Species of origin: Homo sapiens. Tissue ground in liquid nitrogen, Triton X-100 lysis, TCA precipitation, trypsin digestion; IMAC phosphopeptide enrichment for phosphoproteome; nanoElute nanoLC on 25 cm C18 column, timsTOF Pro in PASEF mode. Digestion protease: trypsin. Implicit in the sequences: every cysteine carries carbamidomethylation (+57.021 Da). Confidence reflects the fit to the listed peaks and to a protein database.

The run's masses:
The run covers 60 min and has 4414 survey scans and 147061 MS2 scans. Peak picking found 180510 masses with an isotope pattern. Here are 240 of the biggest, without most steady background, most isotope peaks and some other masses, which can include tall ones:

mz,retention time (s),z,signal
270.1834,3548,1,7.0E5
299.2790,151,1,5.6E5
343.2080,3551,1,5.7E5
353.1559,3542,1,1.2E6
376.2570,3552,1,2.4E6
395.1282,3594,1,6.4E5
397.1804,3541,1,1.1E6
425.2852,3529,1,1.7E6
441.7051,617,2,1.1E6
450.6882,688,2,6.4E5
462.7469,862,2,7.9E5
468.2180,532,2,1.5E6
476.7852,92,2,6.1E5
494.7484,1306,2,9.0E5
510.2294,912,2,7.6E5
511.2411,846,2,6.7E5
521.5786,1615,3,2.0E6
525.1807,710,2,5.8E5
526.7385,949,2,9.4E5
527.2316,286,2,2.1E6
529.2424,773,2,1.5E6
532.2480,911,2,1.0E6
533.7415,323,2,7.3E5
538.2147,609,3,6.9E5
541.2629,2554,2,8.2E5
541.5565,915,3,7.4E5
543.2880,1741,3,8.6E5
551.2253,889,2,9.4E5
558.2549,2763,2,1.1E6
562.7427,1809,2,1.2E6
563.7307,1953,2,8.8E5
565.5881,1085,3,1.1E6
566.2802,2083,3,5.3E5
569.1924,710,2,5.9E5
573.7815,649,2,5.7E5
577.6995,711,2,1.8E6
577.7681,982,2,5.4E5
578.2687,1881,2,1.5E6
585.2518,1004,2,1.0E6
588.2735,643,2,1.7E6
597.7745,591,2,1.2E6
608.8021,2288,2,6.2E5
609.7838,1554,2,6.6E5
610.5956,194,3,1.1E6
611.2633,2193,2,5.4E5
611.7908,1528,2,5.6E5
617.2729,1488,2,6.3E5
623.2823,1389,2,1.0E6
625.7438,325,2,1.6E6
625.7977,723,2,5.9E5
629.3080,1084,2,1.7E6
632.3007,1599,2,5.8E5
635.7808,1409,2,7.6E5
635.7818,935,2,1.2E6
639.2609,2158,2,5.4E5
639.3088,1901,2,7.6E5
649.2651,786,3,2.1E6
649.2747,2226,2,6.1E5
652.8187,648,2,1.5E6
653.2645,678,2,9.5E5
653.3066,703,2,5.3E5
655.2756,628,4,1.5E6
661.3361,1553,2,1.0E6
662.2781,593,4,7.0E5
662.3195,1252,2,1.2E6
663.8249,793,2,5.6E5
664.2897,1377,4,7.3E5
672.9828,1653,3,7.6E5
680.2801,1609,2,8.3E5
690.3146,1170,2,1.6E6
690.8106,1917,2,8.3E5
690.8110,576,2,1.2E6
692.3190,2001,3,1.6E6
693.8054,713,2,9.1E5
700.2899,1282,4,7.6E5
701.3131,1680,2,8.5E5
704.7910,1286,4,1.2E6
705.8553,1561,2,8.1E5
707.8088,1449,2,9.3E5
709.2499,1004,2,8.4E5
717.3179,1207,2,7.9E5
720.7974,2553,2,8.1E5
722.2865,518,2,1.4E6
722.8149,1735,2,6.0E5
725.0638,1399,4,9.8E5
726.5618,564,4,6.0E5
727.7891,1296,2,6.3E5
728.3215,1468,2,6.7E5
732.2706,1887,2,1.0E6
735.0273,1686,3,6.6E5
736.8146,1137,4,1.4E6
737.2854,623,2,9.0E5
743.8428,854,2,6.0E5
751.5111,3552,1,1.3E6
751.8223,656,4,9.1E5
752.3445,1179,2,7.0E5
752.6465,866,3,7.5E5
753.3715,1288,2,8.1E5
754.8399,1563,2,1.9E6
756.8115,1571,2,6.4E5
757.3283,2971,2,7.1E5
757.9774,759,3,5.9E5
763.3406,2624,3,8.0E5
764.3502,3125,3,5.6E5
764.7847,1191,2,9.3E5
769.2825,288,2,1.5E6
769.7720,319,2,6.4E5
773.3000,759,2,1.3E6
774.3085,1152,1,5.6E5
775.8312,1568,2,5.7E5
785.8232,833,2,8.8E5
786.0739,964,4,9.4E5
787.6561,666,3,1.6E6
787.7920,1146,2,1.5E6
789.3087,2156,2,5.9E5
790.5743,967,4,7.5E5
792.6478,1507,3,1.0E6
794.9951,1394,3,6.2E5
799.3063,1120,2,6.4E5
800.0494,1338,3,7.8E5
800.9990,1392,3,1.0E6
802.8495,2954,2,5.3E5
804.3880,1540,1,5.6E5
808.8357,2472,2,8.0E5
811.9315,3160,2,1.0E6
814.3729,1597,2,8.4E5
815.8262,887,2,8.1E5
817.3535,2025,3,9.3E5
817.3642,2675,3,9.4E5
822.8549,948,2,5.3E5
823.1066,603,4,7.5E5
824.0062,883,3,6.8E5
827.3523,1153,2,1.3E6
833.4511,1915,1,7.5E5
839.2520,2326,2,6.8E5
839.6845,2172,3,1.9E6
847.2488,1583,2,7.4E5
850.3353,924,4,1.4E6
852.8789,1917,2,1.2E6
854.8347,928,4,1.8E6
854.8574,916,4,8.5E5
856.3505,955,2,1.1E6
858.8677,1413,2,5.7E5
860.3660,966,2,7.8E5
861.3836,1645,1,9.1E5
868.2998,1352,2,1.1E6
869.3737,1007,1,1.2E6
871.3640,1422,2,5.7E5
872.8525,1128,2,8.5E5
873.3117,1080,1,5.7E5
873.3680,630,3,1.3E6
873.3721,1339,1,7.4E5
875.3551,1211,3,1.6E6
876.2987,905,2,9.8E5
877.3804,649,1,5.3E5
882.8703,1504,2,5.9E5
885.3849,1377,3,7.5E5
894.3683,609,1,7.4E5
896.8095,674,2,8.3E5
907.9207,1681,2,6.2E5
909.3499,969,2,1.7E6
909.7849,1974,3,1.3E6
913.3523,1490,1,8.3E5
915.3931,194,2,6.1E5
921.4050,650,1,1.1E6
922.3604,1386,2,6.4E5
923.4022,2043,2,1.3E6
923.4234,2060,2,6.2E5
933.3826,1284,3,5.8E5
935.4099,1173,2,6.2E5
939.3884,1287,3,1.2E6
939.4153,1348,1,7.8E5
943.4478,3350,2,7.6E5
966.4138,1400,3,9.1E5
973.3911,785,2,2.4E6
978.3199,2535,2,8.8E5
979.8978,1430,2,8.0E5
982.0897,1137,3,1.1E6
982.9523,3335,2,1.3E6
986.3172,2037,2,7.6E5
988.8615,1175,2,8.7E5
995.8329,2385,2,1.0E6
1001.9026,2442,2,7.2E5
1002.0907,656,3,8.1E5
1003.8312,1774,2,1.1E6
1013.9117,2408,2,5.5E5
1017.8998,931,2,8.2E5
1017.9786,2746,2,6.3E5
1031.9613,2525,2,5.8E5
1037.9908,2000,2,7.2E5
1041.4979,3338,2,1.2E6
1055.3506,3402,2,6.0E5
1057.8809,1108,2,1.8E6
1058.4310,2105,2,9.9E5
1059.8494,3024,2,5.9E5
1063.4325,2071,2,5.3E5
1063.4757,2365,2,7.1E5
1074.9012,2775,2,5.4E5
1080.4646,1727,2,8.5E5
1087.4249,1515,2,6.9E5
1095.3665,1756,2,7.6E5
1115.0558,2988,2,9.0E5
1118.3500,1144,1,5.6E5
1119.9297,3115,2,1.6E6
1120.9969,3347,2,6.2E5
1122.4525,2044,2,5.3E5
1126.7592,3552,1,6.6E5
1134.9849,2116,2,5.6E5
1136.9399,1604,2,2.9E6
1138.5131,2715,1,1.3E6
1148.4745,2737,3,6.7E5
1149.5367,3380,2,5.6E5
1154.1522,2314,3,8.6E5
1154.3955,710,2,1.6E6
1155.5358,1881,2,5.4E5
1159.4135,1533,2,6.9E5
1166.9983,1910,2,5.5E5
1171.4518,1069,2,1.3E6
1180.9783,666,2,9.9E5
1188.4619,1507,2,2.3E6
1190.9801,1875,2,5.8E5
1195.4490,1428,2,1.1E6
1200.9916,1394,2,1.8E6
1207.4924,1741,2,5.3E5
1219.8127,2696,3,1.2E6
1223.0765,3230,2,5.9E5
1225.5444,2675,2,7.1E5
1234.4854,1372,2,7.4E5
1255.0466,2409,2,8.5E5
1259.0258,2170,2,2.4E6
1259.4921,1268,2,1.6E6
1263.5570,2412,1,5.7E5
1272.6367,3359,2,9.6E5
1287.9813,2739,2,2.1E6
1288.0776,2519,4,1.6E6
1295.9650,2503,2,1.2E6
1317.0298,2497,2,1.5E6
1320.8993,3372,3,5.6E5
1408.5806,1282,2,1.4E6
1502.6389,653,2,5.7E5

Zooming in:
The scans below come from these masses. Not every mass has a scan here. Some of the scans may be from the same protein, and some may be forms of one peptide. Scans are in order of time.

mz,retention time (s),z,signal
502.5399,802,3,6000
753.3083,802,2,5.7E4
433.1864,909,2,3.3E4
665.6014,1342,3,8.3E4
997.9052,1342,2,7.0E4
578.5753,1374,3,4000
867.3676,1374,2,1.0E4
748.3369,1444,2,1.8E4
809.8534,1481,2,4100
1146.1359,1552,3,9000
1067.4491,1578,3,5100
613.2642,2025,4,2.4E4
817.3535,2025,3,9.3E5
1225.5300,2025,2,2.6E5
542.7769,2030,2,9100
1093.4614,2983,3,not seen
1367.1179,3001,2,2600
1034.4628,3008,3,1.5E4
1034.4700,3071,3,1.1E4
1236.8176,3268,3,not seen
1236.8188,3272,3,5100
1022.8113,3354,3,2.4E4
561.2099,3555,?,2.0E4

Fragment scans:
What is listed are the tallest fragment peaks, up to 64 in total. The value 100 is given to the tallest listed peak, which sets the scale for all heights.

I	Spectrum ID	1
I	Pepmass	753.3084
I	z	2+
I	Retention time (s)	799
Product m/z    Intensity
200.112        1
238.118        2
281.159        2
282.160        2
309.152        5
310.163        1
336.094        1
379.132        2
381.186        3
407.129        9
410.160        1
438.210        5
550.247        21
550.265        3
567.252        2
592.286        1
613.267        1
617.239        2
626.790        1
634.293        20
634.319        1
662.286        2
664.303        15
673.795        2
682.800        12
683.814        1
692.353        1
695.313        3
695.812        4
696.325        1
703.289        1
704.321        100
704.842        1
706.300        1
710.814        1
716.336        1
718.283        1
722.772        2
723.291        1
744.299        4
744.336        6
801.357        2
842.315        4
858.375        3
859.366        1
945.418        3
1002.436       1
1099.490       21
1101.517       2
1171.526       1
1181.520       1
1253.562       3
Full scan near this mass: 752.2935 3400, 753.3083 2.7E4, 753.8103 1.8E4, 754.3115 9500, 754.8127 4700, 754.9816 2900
Assignments:
* 381.186 = y4
* 438.210 = y5 +G
* 567.252 = y6 +E
* 664.303 = y7 +P
* 801.357 = y8 +H
* 858.375 = y9 +G
* 945.418 = y10 +S
* 1002.436 = y11 +G
* 1099.490 = y12 +P
* 550.247 = y12^2
* 634.293 = y14^2 +PA
* 336.094 = b3 +AS(ph)P
* 407.129 = b4 +A
* 842.315 = b9
* 238.118 = b3-H3PO4
* 309.152 = b4-H3PO4
* 550.265 = b7-H3PO4
* 744.336 = b9-H3PO4
* 1181.520 = b14-H3PO4
* 626.790 = b15-H3PO4^2
* 704.321 = precursor-H3PO4^2
* 744.299 = precursor-H2O^2
Peptide candidates:
  AS(ph)PAPGSGHPEGPGAH (0.99)

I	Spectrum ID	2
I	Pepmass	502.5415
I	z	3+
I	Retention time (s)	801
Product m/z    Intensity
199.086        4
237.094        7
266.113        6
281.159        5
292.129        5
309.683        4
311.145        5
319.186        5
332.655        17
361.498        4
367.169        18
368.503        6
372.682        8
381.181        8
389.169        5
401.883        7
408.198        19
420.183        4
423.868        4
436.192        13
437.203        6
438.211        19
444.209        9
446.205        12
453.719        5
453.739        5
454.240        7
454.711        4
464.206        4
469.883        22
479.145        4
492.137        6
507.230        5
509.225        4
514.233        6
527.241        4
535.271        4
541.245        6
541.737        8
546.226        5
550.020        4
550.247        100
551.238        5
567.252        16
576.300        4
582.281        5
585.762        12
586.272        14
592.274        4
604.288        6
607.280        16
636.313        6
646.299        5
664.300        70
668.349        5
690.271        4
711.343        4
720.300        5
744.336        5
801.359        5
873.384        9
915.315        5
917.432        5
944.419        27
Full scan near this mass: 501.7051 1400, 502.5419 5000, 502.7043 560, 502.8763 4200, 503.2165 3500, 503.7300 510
Same neutral mass as scan 1, at another charge and at about the same time. Shared peaks include that scan's y4, y5, y6, y7, y8 and y12^2.
Assignments:
* 381.181 = y4
* 438.211 = y5 +G
* 567.252 = y6 +E
* 664.300 = y7 +P
* 332.655 = y7^2
* 801.359 = y8 +H
* 550.247 = y12^2
* 585.762 = y13^2 +A
* 646.299 = y7-H2O
* 464.206 = y10-H2O^2
* 541.245 = y12-H2O^2
* 607.280 = b8-H3PO4
* 744.336 = b9-H3PO4
* 372.682 = b9-H3PO4^2
* 514.233 = b12-H3PO4^2
* 469.883 = precursor-H3PO4^3
* 436.192 = internal PGSGH
Peptide candidates:
  AS(ph)PAPGSGHPEGPGAH (0.90)

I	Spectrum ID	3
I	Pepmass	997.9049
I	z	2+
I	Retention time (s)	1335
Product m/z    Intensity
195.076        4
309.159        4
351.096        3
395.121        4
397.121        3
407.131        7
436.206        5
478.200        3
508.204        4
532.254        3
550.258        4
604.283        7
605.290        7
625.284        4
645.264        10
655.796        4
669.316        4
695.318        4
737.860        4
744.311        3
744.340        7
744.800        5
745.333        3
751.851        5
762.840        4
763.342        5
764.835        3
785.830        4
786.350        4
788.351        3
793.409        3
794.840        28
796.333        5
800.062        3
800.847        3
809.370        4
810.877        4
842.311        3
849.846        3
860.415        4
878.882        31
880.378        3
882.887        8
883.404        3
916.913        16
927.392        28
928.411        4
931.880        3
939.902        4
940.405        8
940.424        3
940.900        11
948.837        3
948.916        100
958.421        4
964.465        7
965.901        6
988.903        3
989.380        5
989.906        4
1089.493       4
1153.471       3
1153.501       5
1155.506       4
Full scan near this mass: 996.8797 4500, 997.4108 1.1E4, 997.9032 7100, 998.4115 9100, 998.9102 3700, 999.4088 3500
Compared with scan 2, this peptide measures about 489.19 Da heavier. Shifted by that mass, divided by the ion's charge: scan 2's y5 to 927.392 (y9 here), y7 to 1153.501 (y11 here), y12^2 to 794.840 (y16^2 here).
Assignments:
* 395.121 = y3 +DM(ox)N
* 508.204 = y4 +L
* 645.264 = y5 +H
* 927.392 = y9
* 1153.501 = y11 +PE
* 794.840 = y16^2
* 878.882 = y18^2 +PA
* 407.131 = b4
* 842.311 = b9
* 744.311 = b16^2
* 800.847 = b17^2 +L
* 931.880 = b19^2 +DM(ox)
* 1089.493 = y11-CH4SO
* 762.840 = y16-CH4SO^2
* 785.830 = y16-H2O^2
* 309.159 = b4-H3PO4
* 550.258 = b7-H3PO4
* 744.340 = b9-H3PO4
* 695.318 = b16-H3PO4^2
* 751.851 = b17-H3PO4^2
* 809.370 = b18-H3PO4^2
* 882.887 = b19-H3PO4^2
* 948.916 = precursor-H3PO4^2
* 965.901 = precursor-CH4SO^2
* 988.903 = precursor-H2O^2
* 989.380 = precursor-NH3^2
* 763.342 = y16-CH4SO^2 iso1
Peptide candidates:
  AS(ph)PAPGSGHPEGPGAHLDM(ox)N (0.99)

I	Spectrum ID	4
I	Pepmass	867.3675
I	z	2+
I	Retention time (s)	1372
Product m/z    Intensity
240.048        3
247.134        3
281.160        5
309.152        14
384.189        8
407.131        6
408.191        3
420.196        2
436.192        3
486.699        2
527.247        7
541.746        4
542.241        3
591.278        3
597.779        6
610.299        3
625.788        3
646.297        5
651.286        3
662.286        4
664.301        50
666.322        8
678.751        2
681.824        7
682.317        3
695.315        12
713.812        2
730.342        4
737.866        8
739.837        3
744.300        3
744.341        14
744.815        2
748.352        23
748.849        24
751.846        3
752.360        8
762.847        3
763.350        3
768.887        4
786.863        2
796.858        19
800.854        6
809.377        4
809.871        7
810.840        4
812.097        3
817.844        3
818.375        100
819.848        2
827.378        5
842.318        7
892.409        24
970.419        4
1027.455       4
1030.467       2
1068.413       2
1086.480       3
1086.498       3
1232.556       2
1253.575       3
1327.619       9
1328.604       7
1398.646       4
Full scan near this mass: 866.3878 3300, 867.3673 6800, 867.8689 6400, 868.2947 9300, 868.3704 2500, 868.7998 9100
Compared with scan 2, the neutral mass is about 228.12 Da heavier. Moved by the same mass, divided by the ion's charge: scan 2's y5 to 666.322 (y7 here), y7 to 892.409 (y9 here), y12^2 to 664.301 (y14^2 here).
Assignments:
* 384.189 = y3 +HLD
* 666.322 = y7
* 892.409 = y9 +PE
* 1086.498 = y11 +GH
* 1327.619 = y14 +PGS
* 664.301 = y14^2
* 1398.646 = y15 +A
* 748.352 = y16^2 +P
* 407.131 = b4
* 842.318 = b9
* 1068.413 = b11 +PE
* 744.300 = b16^2
* 800.854 = b17^2 +L
* 591.278 = y6-H2O
* 309.152 = b4-H3PO4
* 744.341 = b9-H3PO4
* 970.419 = b11-H3PO4
* 1027.455 = b12-H3PO4
* 695.315 = b16-H3PO4^2
* 751.846 = b17-H3PO4^2
* 818.375 = precursor-H3PO4^2
* 436.192 = internal PGSGH
* 748.849 = y16^2 iso1
Peptide candidates:
  AS(ph)PAPGSGHPEGPGAHLD (0.99)

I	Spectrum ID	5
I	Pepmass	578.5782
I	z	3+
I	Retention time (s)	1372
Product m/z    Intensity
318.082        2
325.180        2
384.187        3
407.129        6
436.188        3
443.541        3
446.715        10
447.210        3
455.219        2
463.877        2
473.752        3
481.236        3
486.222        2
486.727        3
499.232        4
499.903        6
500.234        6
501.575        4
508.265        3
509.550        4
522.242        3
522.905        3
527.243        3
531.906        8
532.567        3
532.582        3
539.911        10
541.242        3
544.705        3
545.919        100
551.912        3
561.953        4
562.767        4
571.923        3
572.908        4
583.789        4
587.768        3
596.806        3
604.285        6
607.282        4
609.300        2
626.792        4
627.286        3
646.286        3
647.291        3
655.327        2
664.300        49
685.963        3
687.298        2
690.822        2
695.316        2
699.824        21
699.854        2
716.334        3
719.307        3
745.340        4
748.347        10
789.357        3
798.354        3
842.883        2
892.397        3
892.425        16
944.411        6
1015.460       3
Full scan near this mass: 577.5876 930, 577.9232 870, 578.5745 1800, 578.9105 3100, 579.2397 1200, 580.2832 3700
Same neutral mass as scan 4, in a different charge state and at about the same time. Recurring here: scan 4's b4, y3, y9, y14^2 and y16^2.
Assignments:
* 384.187 = y3 +HLD
* 455.219 = y4 +A
* 609.300 = y6 +PG
* 892.425 = y9 +PEG
* 446.715 = y9^2
* 664.300 = y14^2
* 699.824 = y15^2 +A
* 748.347 = y16^2 +P
* 499.232 = y16^3
* 407.129 = b4
* 690.822 = y15-H2O^2
* 318.082 = b3-H2O
* 607.282 = b8-H3PO4
* 562.767 = b13-H3PO4^2
* 626.792 = b15-H3PO4^2
* 695.316 = b16-H3PO4^2
* 545.919 = precursor-H3PO4^3
* 572.908 = precursor-NH3^3
Peptide candidates:
  AS(ph)PAPGSGHPEGPGAHLD (0.99)

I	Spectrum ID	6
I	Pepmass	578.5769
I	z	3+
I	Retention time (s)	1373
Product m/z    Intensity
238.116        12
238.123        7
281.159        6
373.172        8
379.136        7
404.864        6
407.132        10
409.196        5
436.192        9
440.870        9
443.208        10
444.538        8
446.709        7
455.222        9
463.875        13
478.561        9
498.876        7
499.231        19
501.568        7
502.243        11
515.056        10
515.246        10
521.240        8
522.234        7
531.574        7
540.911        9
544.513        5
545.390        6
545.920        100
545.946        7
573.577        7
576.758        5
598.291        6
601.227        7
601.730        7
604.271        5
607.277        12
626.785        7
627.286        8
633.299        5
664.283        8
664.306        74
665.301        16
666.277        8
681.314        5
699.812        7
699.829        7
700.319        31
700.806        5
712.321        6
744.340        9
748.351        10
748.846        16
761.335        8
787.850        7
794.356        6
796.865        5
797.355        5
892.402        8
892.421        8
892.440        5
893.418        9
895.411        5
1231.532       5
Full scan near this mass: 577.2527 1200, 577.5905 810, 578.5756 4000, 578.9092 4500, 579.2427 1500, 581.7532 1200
Same precursor as scan 5 and at about the same time. Recurring here: that scan's b4, y4, y9, y9^2, y14^2, y15^2 and y16^2.
Assignments:
* 455.222 = y4
* 892.421 = y9
* 446.709 = y9^2
* 515.246 = y10^2 +H
* 664.306 = y14^2
* 699.829 = y15^2 +A
* 748.351 = y16^2 +P
* 407.132 = b4
* 238.116 = b3-H3PO4
* 607.277 = b8-H3PO4
* 744.340 = b9-H3PO4
* 626.785 = b15-H3PO4^2
* 379.136 = a4
* 545.920 = precursor-H3PO4^3
* 436.192 = internal PGSGH
* 627.286 = b15-H3PO4^2 iso1
* 748.846 = y16^2 iso1
* 893.418 = y9 iso1
Peptide candidates:
  AS(ph)PAPGSGHPEGPGAHLD (0.85)
  something unlisted (0.15)

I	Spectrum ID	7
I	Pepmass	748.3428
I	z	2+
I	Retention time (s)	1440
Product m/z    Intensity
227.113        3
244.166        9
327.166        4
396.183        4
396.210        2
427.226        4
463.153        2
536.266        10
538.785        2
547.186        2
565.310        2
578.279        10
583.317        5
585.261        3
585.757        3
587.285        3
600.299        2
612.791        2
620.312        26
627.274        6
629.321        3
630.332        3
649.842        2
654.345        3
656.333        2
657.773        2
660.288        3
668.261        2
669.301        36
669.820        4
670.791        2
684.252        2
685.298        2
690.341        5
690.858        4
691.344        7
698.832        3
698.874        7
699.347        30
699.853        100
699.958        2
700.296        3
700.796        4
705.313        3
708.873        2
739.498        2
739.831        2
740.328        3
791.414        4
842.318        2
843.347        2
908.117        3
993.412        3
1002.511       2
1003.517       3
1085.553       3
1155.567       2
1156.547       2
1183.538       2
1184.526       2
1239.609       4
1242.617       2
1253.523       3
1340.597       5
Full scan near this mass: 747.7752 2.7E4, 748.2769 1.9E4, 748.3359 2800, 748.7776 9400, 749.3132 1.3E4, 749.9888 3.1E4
Assignments:
* 227.113 = y2 +AH
* 427.226 = y4 +LS
* 583.317 = y6 +GV
* 654.345 = y7 +A
* 791.414 = y8 +H
* 396.210 = y8^2
* 1002.511 = y10 +PN
* 585.261 = y11^2 +S(ph)
* 669.301 = y13^2 +PA
* 327.166 = b4
* 842.318 = b8
* 1340.597 = b14
* 670.791 = b14^2
* 565.310 = y6-H2O
* 536.266 = y11-H3PO4^2
* 1239.609 = y13-H3PO4
* 620.312 = y13-H3PO4^2
* 660.288 = y13-H2O^2
* 396.183 = b5-H3PO4
* 1242.617 = b14-H3PO4
* 699.347 = precursor-H3PO4^2
* 739.831 = precursor-NH3^2
* 547.186 = internal PAS(ph)PN
* 684.252 = internal PAS(ph)PNH
* 740.328 = precursor-NH3^2 iso1
* 1003.517 = y10 iso1
Peptide candidates:
  SAPAS(ph)PNHAGVLSAH (0.99)

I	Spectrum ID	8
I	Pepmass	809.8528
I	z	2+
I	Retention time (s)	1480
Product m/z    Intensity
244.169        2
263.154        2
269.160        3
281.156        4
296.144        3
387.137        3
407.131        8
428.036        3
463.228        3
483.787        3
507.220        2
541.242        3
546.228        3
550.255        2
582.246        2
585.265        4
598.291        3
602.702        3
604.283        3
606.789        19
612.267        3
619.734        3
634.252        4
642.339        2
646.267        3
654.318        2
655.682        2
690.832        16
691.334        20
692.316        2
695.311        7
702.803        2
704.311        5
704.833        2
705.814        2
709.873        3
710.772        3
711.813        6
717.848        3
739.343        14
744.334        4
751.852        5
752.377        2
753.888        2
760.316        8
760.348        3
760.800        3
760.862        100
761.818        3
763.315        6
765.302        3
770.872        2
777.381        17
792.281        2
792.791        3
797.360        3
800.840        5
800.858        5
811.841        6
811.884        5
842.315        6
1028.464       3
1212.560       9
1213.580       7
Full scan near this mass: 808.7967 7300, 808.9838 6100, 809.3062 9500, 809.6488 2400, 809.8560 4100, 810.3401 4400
Compared with scan 1, the neutral mass is about 113.09 Da heavier. Recurring here: scan 1's b4 and b9. Shifted by that mass, divided by the ion's charge: scan 1's y7 to 777.381 (y8 here), y12 to 1212.560 (y13 here), y12^2 to 606.789 (y13^2 here), y14^2 to 690.832 (y15^2 here).
Assignments:
* 269.160 = y2 +HL
* 777.381 = y8
* 1212.560 = y13
* 606.789 = y13^2
* 690.832 = y15^2 +PA
* 407.131 = b4
* 842.315 = b9
* 463.228 = b6-H3PO4
* 550.255 = b7-H3PO4
* 744.334 = b9-H3PO4
* 695.311 = b16-H3PO4^2
* 760.862 = precursor-H3PO4^2
* 800.840 = precursor-H2O^2
* 691.334 = y15^2 iso1
Peptide candidates:
  AS(ph)PAPGSGHPEGPGAHL (0.85)
  something unlisted (0.15)

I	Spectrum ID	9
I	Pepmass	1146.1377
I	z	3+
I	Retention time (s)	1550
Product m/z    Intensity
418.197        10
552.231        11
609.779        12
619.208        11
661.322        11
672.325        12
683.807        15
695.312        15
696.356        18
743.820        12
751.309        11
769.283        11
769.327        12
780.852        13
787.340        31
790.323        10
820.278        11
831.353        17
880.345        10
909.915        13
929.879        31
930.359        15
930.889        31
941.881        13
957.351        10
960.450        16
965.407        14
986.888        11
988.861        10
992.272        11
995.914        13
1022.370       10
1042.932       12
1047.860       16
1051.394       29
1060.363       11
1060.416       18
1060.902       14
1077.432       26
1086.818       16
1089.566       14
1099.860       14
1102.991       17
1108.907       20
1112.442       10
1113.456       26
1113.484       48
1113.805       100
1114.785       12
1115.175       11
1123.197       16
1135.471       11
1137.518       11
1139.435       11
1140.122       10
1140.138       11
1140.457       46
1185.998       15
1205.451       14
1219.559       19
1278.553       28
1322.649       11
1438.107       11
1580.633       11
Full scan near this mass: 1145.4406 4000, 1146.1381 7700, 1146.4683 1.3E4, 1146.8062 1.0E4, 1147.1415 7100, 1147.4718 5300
Assignments:
* 418.197 = y3 +ENR
* 960.450 = y9
* 1205.451 = b10
* 751.309 = b13^2 +PAQ
* 880.345 = b15^2 +EE
* 929.879 = b16^2 +V
* 1042.932 = b18^2 +PE
* 831.353 = b15-H3PO4^2
* 1077.432 = b19-H3PO4^2
* 1113.484 = precursor-H3PO4^3
* 1140.138 = precursor-H2O^3
* 1140.457 = precursor-NH3^3
* 619.208 = internal PES(ph)PQ
Peptide candidates:
  RS(ph)SEEVDGQHPAQEEVPES(ph)PQTSGPEAENR (0.45)
  RSS(ph)EEVDGQHPAQEEVPES(ph)PQTSGPEAENR (0.45)
  something unlisted (0.10)
Same sequence; the site is what is uncertain.

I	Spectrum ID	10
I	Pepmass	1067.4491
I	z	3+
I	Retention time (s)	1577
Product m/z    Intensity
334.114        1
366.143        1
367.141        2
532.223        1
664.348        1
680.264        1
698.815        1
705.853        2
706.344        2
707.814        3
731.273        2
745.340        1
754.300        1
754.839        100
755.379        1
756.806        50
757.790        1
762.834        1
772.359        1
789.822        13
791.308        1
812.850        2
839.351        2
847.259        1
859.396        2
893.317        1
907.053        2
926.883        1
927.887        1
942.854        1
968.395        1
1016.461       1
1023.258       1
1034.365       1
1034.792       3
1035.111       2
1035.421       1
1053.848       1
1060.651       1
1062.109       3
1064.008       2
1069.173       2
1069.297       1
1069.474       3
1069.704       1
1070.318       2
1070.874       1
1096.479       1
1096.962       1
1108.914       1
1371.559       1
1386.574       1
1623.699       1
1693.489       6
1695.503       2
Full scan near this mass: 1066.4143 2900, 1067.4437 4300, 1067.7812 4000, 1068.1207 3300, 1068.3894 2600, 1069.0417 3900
Assignments:
* 772.359 = y7
* 859.396 = y8 +S
* 789.822 = y14^2
* 839.351 = y15^2 +V
* 968.395 = y17^2 +EE
* 532.223 = b5
* 1034.792 = precursor-H3PO4^3
Peptide candidates:
  SSEEVDGQHPAQEEVPES(ph)PQTSGPEAENR (0.45)
  SSEEVDGQHPAQEEVPESPQT(ph)SGPEAENR (0.05)
  something unlisted (0.50)
Same sequence; the site is what is uncertain.

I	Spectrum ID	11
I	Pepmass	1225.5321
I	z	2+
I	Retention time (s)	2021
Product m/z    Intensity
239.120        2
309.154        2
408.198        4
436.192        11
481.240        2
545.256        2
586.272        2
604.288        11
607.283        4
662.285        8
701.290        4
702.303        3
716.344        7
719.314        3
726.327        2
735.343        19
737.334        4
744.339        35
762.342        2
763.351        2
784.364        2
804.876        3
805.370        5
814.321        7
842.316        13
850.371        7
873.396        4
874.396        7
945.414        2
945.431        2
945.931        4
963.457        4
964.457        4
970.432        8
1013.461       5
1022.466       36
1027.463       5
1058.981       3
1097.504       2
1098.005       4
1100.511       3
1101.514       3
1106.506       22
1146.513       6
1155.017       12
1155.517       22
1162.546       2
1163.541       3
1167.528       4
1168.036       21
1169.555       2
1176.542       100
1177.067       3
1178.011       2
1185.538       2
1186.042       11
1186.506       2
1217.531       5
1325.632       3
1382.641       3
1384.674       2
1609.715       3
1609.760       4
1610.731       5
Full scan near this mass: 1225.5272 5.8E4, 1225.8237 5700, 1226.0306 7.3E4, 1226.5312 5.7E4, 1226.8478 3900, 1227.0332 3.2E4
Relative to scan 4, this peptide measures about 716.33 Da heavier. Recurring here: scan 4's b9. Shifted by that mass, divided by the ion's charge: scan 4's y3 to 1100.511 (y9 here), y7 to 1382.641 (y13 here), y14^2 to 1022.466 (y20^2 here), y16^2 to 1106.506 (y22^2 here).
Assignments:
* 735.343 = y6
* 850.371 = y7 +D
* 963.457 = y8 +L
* 1100.511 = y9 +H
* 1325.632 = y12 +PGA
* 1382.641 = y13 +G
* 804.876 = y15^2 +PE
* 873.396 = y16^2 +H
* 945.431 = y18^2 +SG
* 1022.466 = y20^2 +PG
* 1106.506 = y22^2 +PA
* 842.316 = b9
* 1013.461 = y20-H2O^2
* 1097.504 = y22-H2O^2
* 1098.005 = y22-NH3^2
* 309.154 = b4-H3PO4
* 607.283 = b8-H3PO4
* 744.339 = b9-H3PO4
* 970.432 = b11-H3PO4
* 1027.463 = b12-H3PO4
* 814.321 = a9
* 1176.542 = precursor-H3PO4^2
* 436.192 = internal PGSGH
* 964.457 = y8 iso1
* 1101.514 = y9 iso1
Peptide candidates:
  AS(ph)PAPGSGHPEGPGAHLDMNSLDR (0.85)
  something unlisted (0.15)

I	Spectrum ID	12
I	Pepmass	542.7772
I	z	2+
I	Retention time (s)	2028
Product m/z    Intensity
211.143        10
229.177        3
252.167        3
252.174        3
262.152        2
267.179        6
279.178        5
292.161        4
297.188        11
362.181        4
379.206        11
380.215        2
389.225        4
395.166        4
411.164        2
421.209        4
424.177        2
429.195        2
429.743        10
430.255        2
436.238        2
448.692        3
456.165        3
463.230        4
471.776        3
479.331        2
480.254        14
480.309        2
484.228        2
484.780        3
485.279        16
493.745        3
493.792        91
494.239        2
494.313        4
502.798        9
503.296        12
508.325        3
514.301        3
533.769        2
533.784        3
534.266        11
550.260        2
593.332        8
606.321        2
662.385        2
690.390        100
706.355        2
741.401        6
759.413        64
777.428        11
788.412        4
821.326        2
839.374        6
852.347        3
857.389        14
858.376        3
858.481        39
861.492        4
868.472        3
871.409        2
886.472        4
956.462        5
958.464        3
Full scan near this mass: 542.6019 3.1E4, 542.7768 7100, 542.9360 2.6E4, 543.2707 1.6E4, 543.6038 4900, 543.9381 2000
Assignments:
* 379.206 = y3 +FGR
* 480.254 = y4 +T
* 593.332 = y5 +L
* 690.390 = y6 +P
* 857.389 = y7 +S(ph)
* 429.195 = y7^2
* 956.462 = y8 +V
* 395.166 = b3 +KVS(ph)
* 706.355 = b6 +PLT
* 362.181 = y3-NH3
* 463.230 = y4-NH3
* 759.413 = y7-H3PO4
* 839.374 = y7-H2O
* 380.215 = y7-H3PO4^2
* 858.481 = y8-H3PO4
* 429.743 = y8-H3PO4^2
* 211.143 = b2-NH3
* 297.188 = b3-H3PO4
* 493.792 = precursor-H3PO4^2
* 533.769 = precursor-H2O^2
* 534.266 = precursor-NH3^2
Peptide candidates:
  KVS(ph)PLTFGR (0.99)

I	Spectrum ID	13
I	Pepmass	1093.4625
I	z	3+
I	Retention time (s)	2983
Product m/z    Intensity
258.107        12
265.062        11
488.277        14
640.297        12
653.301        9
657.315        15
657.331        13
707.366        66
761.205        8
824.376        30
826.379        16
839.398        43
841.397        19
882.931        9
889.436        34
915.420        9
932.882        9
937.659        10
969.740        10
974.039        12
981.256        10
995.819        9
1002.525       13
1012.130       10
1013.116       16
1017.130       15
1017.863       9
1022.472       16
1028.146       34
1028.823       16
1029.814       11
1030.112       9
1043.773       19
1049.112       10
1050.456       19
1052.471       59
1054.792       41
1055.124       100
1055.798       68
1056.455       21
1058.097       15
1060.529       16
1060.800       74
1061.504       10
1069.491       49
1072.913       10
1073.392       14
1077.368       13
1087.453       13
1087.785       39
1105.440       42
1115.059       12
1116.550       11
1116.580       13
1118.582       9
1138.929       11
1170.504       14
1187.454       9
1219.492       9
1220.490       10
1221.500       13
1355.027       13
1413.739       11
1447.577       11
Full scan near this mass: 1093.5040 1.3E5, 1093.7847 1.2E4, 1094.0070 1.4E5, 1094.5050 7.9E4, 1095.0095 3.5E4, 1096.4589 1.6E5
Assignments:
* 488.277 = y4
* 889.436 = y8
* 1002.525 = y9 +L
* 1116.550 = y10 +N
* 1413.739 = y13 +PSL
* 707.366 = y13^2
* 839.398 = y15^2 +PS(ph)
* 1105.440 = y19^2
* 1219.492 = y21^2 +PM
* 1355.027 = y24^2 +SPS
* 258.107 = b2 +QE
* 657.315 = b6
* 841.397 = b8 +PS
* 1069.491 = b10 +PM
* 1138.929 = b20^2
* 1056.455 = y19-H3PO4^2
* 1170.504 = y21-H3PO4^2
* 640.297 = b6-NH3
* 824.376 = b8-NH3
* 1052.471 = b10-NH3
* 932.882 = b17-H3PO4^2
* 1072.913 = b19-H2O^2
* 1073.392 = b19-NH3^2
* 1060.800 = precursor-H3PO4^3
* 1087.453 = precursor-H2O^3
* 1087.785 = precursor-NH3^3
Peptide candidates:
  QEKPSSPSPMPSS(ph)T(ph)PS(ph)PSLNLGNTEEAIR (0.40)
  QEKPSSPSPMPS(ph)ST(ph)PS(ph)PSLNLGNTEEAIR (0.20)
  QEKPSSPSPMPS(ph)S(ph)TPS(ph)PSLNLGNTEEAIR (0.15)
  QEKPSSPSPMPS(ph)S(ph)T(ph)PSPSLNLGNTEEAIR (0.05)
  something unlisted (0.20)
Same sequence; the site is what is uncertain.

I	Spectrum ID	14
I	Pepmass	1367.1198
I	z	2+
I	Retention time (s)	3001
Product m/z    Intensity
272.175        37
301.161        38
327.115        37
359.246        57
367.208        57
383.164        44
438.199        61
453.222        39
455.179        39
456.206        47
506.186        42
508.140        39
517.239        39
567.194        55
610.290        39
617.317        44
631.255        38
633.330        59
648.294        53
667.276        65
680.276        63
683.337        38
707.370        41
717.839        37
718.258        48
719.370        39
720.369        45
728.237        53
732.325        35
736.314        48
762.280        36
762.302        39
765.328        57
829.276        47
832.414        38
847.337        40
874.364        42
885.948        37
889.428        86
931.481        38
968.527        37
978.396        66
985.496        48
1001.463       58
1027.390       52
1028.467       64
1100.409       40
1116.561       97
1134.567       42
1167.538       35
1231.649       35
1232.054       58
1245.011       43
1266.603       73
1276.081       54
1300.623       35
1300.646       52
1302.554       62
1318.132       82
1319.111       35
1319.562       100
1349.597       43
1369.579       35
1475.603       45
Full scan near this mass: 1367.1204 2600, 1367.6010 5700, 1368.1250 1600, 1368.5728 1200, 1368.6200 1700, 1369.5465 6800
Assignments:
* 359.246 = y3 +AIR
* 617.317 = y5 +EE
* 832.414 = y7 +NT
* 889.428 = y8 +G
* 1116.561 = y10 +NL
* 707.370 = y13^2 +PSL
* 985.496 = y19^2
* 438.199 = b5-H3PO4
* 1318.132 = precursor-H3PO4^2
Peptide candidates:
  PSS(ph)PSPMPSSTPSPSLNLGNTEEAIR (0.30)
  PSSPS(ph)PMPSSTPSPSLNLGNTEEAIR (0.25)
  PSSPSPMPSSTPS(ph)PSLNLGNTEEAIR (0.10)
  PS(ph)SPSPMPSSTPSPSLNLGNTEEAIR (0.10)
  something unlisted (0.25)
Same sequence; the site is what is uncertain.

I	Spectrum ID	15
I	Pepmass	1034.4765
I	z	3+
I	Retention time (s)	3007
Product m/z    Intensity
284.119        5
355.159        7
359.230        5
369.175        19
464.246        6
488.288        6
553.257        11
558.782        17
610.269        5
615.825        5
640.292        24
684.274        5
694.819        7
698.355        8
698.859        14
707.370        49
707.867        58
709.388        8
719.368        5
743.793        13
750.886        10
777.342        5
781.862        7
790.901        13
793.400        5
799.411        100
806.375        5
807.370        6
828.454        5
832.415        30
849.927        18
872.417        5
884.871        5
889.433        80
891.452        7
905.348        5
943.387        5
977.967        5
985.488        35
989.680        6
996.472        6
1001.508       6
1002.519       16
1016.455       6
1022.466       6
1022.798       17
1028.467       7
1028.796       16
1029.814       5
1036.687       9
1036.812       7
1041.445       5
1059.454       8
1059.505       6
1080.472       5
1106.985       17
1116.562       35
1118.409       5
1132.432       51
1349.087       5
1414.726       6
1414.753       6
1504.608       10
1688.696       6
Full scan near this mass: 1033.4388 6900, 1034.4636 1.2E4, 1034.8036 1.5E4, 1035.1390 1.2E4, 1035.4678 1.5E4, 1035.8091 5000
Assignments:
* 488.288 = y4
* 832.415 = y7 +NTE
* 889.433 = y8 +G
* 1002.519 = y9 +L
* 1116.562 = y10 +N
* 558.782 = y10^2
* 707.370 = y13^2 +PSL
* 750.886 = y14^2 +S
* 799.411 = y15^2 +P
* 849.927 = y16^2 +T
* 985.488 = y19^2 +PSS
* 369.175 = b3 +(pyro)-QEK
* 553.257 = b5 +PS
* 640.292 = b6 +S
* 1132.432 = b10
* 1504.608 = b14
* 1688.696 = b16 +PS
* 1106.985 = b21^2
* 872.417 = y8-NH3
* 698.355 = y13-H2O^2
* 698.859 = y13-NH3^2
* 790.901 = y15-NH3^2
* 806.375 = b8-H3PO4
* 743.793 = b14-H2O^2
* 884.871 = b17-NH3^2
* 1041.445 = b20-H2O^2
* 1028.467 = precursor-H2O^3
* 1028.796 = precursor-NH3^3
* 707.867 = y13^2 iso1
Peptide candidates:
  (pyro)-QEKPSSPS(ph)PMPSSTPSPSLNLGNTEEAIR (0.95)

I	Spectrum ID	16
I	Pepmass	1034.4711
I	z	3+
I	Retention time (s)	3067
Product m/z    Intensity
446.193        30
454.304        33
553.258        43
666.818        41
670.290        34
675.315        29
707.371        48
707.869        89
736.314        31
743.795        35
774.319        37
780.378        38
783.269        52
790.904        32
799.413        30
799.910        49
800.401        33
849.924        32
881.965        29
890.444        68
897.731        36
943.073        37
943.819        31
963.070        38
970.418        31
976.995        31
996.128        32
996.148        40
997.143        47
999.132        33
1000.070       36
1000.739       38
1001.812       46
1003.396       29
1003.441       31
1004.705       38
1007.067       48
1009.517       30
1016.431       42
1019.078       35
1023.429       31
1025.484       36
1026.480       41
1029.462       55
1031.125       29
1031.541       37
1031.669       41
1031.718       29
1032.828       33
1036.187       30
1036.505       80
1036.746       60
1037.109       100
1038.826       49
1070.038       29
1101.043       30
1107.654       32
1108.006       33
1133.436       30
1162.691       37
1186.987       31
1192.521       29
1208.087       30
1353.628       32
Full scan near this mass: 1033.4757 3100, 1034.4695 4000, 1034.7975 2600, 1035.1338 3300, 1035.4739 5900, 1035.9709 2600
Assignments:
* 707.371 = y13^2
* 799.413 = y15^2 +PS
* 849.924 = y16^2 +T
* 553.258 = b5
* 1192.521 = b23^2
* 790.904 = y15-NH3^2
* 976.995 = y19-NH3^2
* 743.795 = b14-H2O^2
* 1001.812 = precursor-H3PO4^3
* 799.910 = y15^2 iso1
Peptide candidates:
  (pyro)-QEKPSS(ph)PSPMPSSTPSPSLNLGNTEEAIR (0.30)
  (pyro)-QEKPSSPS(ph)PMPSSTPSPSLNLGNTEEAIR (0.25)
  something unlisted (0.45)
Same sequence; the site is what is uncertain.

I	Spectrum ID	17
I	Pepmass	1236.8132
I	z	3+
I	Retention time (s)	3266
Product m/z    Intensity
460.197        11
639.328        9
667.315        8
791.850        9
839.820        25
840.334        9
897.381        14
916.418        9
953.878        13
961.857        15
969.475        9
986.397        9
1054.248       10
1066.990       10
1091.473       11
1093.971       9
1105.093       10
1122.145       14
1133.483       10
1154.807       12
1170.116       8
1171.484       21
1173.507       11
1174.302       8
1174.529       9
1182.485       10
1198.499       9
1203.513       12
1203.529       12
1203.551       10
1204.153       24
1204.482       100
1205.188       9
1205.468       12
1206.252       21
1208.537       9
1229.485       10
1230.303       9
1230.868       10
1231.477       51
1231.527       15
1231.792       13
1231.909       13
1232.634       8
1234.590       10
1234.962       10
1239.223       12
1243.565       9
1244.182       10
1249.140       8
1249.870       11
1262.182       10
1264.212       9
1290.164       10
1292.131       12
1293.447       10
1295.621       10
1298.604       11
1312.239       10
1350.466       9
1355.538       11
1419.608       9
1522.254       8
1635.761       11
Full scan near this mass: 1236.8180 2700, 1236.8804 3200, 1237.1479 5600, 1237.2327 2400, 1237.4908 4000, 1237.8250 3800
Assignments:
* 839.820 = y14^2
* 953.878 = y16^2 +DL
* 1231.527 = y11-H3PO4
* 1204.153 = precursor-H3PO4^3
Peptide candidates:
  S(ph)LEETLHTVDLS(ph)SDDDLPHDEEALEDS(ph)AEEK (0.15)
  S(ph)LEETLHTVDLSS(ph)DDDLPHDEEALEDS(ph)AEEK (0.15)
  S(ph)LEETLHT(ph)VDLSSDDDLPHDEEALEDS(ph)AEEK (0.10)
  S(ph)LEET(ph)LHTVDLSSDDDLPHDEEALEDS(ph)AEEK (0.10)
  something unlisted (0.50)
Same sequence; the site is what is uncertain.

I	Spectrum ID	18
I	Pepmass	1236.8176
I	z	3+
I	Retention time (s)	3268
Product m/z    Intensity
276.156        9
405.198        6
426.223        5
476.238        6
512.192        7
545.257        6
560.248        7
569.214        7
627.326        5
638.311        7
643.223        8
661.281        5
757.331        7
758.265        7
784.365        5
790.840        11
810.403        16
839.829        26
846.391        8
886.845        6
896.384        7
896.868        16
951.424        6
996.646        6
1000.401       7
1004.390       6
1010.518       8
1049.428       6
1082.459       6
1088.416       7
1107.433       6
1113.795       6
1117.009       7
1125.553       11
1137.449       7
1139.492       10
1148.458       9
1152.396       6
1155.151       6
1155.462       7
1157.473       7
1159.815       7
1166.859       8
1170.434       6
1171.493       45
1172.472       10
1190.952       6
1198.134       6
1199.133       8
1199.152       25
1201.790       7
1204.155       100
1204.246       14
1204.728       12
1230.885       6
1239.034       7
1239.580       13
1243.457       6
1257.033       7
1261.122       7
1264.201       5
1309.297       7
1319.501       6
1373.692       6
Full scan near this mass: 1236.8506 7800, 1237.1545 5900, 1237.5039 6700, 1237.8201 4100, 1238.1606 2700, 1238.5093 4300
Assignments:
* 276.156 = y2 +EK
* 405.198 = y3 +E
* 476.238 = y4 +A
* 643.223 = y5 +S(ph)
* 758.265 = y6 +D
* 1000.401 = y8 +LE
* 839.829 = y14^2
* 896.384 = y15^2 +L
* 1152.396 = y19^2
* 560.248 = b5
* 810.403 = b7 +LH
* 1010.518 = b9 +TV
* 1125.553 = b10 +D
* 1319.501 = b22^2
* 545.257 = y5-H3PO4
* 790.840 = y14-H3PO4^2
* 1243.457 = y21-H3PO4^2
* 1204.155 = precursor-H3PO4^3
Peptide candidates:
  SLEETLHTVDLS(ph)S(ph)DDDLPHDEEALEDS(ph)AEEK (0.85)
  something unlisted (0.15)

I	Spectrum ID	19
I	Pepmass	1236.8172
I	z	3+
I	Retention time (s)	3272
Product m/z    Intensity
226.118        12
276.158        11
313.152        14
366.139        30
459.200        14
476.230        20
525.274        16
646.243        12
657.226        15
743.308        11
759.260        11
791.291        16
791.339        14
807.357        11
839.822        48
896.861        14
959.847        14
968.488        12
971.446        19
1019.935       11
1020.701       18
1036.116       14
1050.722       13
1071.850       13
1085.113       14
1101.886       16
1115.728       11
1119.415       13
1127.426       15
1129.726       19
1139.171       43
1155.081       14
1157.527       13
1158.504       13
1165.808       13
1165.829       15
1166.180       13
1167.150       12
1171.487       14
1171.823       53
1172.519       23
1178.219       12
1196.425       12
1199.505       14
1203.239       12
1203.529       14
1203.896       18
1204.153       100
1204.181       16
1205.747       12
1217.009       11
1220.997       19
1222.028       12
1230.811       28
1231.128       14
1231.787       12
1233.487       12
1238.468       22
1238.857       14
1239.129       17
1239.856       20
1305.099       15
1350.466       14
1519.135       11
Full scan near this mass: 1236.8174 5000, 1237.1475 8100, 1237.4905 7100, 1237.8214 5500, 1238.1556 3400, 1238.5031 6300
Assignments:
* 276.158 = y2 +EK
* 476.230 = y4 +AE
* 791.291 = y13^2
* 839.822 = y14^2 +P
* 743.308 = b12^2
* 459.200 = y4-NH3
* 1019.935 = y18-H3PO4^2
* 1220.997 = y22-H3PO4^2
* 1204.153 = precursor-H3PO4^3
* 1230.811 = precursor-H2O^3
* 1231.128 = precursor-NH3^3
Peptide candidates:
  S(ph)LEET(ph)LHTVDLSSDDDLPHDEEALEDS(ph)AEEK (0.20)
  S(ph)LEETLHT(ph)VDLSSDDDLPHDEEALEDS(ph)AEEK (0.10)
  S(ph)LEETLHTVDLS(ph)SDDDLPHDEEALEDS(ph)AEEK (0.05)
  something unlisted (0.65)
Same sequence; the site is what is uncertain.

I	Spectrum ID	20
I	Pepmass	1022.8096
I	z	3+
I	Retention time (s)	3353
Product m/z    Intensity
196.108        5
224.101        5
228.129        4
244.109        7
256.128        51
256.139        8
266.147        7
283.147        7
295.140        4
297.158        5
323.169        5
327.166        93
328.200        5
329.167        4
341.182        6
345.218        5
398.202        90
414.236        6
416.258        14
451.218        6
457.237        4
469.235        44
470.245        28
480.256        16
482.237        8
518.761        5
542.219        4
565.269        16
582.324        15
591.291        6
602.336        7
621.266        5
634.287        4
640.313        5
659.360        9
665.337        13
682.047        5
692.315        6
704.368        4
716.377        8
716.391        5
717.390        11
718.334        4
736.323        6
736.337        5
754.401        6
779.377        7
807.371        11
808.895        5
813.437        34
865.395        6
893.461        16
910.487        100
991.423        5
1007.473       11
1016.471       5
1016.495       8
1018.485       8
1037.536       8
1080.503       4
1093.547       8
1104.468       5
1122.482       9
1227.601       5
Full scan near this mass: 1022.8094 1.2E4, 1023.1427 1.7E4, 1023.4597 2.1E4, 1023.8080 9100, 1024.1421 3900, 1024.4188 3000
Assignments:
* 345.218 = y3 +VAR
* 416.258 = y4 +A
* 602.336 = y5 +W
* 659.360 = y6 +G
* 716.377 = y7 +G
* 813.437 = y8 +P
* 910.487 = y9 +P
* 256.128 = b3 +(ac)-AAA
* 327.166 = b4 +A
* 398.202 = b5 +A
* 469.235 = b6 +A
* 582.324 = b7 +L
* 328.200 = y3-NH3
* 893.461 = y9-NH3
* 518.761 = y11-H3PO4^2
* 1093.547 = y12-H3PO4
* 1007.473 = y26-H3PO4^2
* 244.109 = internal GW
* 266.147 = internal PPA
* 323.169 = internal PPAG
Peptide candidates:
  (ac)-AAAAAALSGAGTPPAGGGAGGGGAGGGGS(ph)PPGGWAVAR (0.75)
  (ac)-AAAAAALSGAGT(ph)PPAGGGAGGGGAGGGGSPPGGWAVAR (0.10)
  something unlisted (0.15)
Same sequence; the site is what is uncertain.

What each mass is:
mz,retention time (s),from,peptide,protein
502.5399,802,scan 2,AS(ph)PAPGSGHPEGPGAH,TOMM70
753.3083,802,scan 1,AS(ph)PAPGSGHPEGPGAH,TOMM70
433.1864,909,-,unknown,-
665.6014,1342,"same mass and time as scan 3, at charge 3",AS(ph)PAPGSGHPEGPGAHLDM(ox)N,TOMM70
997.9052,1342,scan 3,AS(ph)PAPGSGHPEGPGAHLDM(ox)N,TOMM70
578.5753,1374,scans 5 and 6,AS(ph)PAPGSGHPEGPGAHLD,TOMM70
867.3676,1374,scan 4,AS(ph)PAPGSGHPEGPGAHLD,TOMM70
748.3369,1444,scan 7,SAPAS(ph)PNHAGVLSAH,FOXK2
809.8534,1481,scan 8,AS(ph)PAPGSGHPEGPGAHL,TOMM70
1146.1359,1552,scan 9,RS(ph)SEEVDGQHPAQEEVPES(ph)PQTSGPEAENR (site uncertain),RCSD1
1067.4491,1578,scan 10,SSEEVDGQHPAQEEVPES(ph)PQTSGPEAENR (only a guess),"RCSD1, if the peptide is right"
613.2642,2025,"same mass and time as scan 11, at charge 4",AS(ph)PAPGSGHPEGPGAHLDMNSLDR,TOMM70
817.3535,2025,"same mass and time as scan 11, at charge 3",AS(ph)PAPGSGHPEGPGAHLDMNSLDR,TOMM70
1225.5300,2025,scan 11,AS(ph)PAPGSGHPEGPGAHLDMNSLDR,TOMM70
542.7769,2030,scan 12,KVS(ph)PLTFGR,CAVIN2
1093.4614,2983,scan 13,QEKPSSPSPMPSS(ph)T(ph)PS(ph)PSLNLGNTEEAIR (site uncertain),CAVIN2
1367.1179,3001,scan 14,PSS(ph)PSPMPSSTPSPSLNLGNTEEAIR (only a guess),"CAVIN2, if the peptide is right"
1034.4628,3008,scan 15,(pyro)-QEKPSSPS(ph)PMPSSTPSPSLNLGNTEEAIR,CAVIN2
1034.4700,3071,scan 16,(pyro)-QEKPSS(ph)PSPMPSSTPSPSLNLGNTEEAIR (only a guess),"CAVIN2, if the peptide is right"
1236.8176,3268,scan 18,SLEETLHTVDLS(ph)S(ph)DDDLPHDEEALEDS(ph)AEEK,CAVIN2
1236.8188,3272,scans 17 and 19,S(ph)LEET(ph)LHTVDLSSDDDLPHDEEALEDS(ph)AEEK (only a guess),"CAVIN2, if the peptide is right"
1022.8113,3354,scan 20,(ac)-AAAAAALSGAGTPPAGGGAGGGGAGGGGS(ph)PPGGWAVAR (site uncertain),FOXK2
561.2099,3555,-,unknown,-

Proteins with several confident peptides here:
- Scans 1, 2, 3, 4, 5, 6, 8 and 11: 5 peptides of Mitochondrial import receptor subunit TOM70 (TOMM70, O94826). These scans cover residues 90-113 of its 608 residues.
- Scans 7 and 20: 2 peptides of Forkhead box protein K2 (FOXK2, Q01167). These scans cover residues 2-39 and 369-383 of its 660 residues.
- Scans 12, 13, 15 and 18: 3 peptides of Caveolae-associated protein 2 (CAVIN2, O95810). These scans cover residues 20-48, 192-222 and 291-299 of its 425 residues. Scans 14, 16, 17 and 19 may belong here too.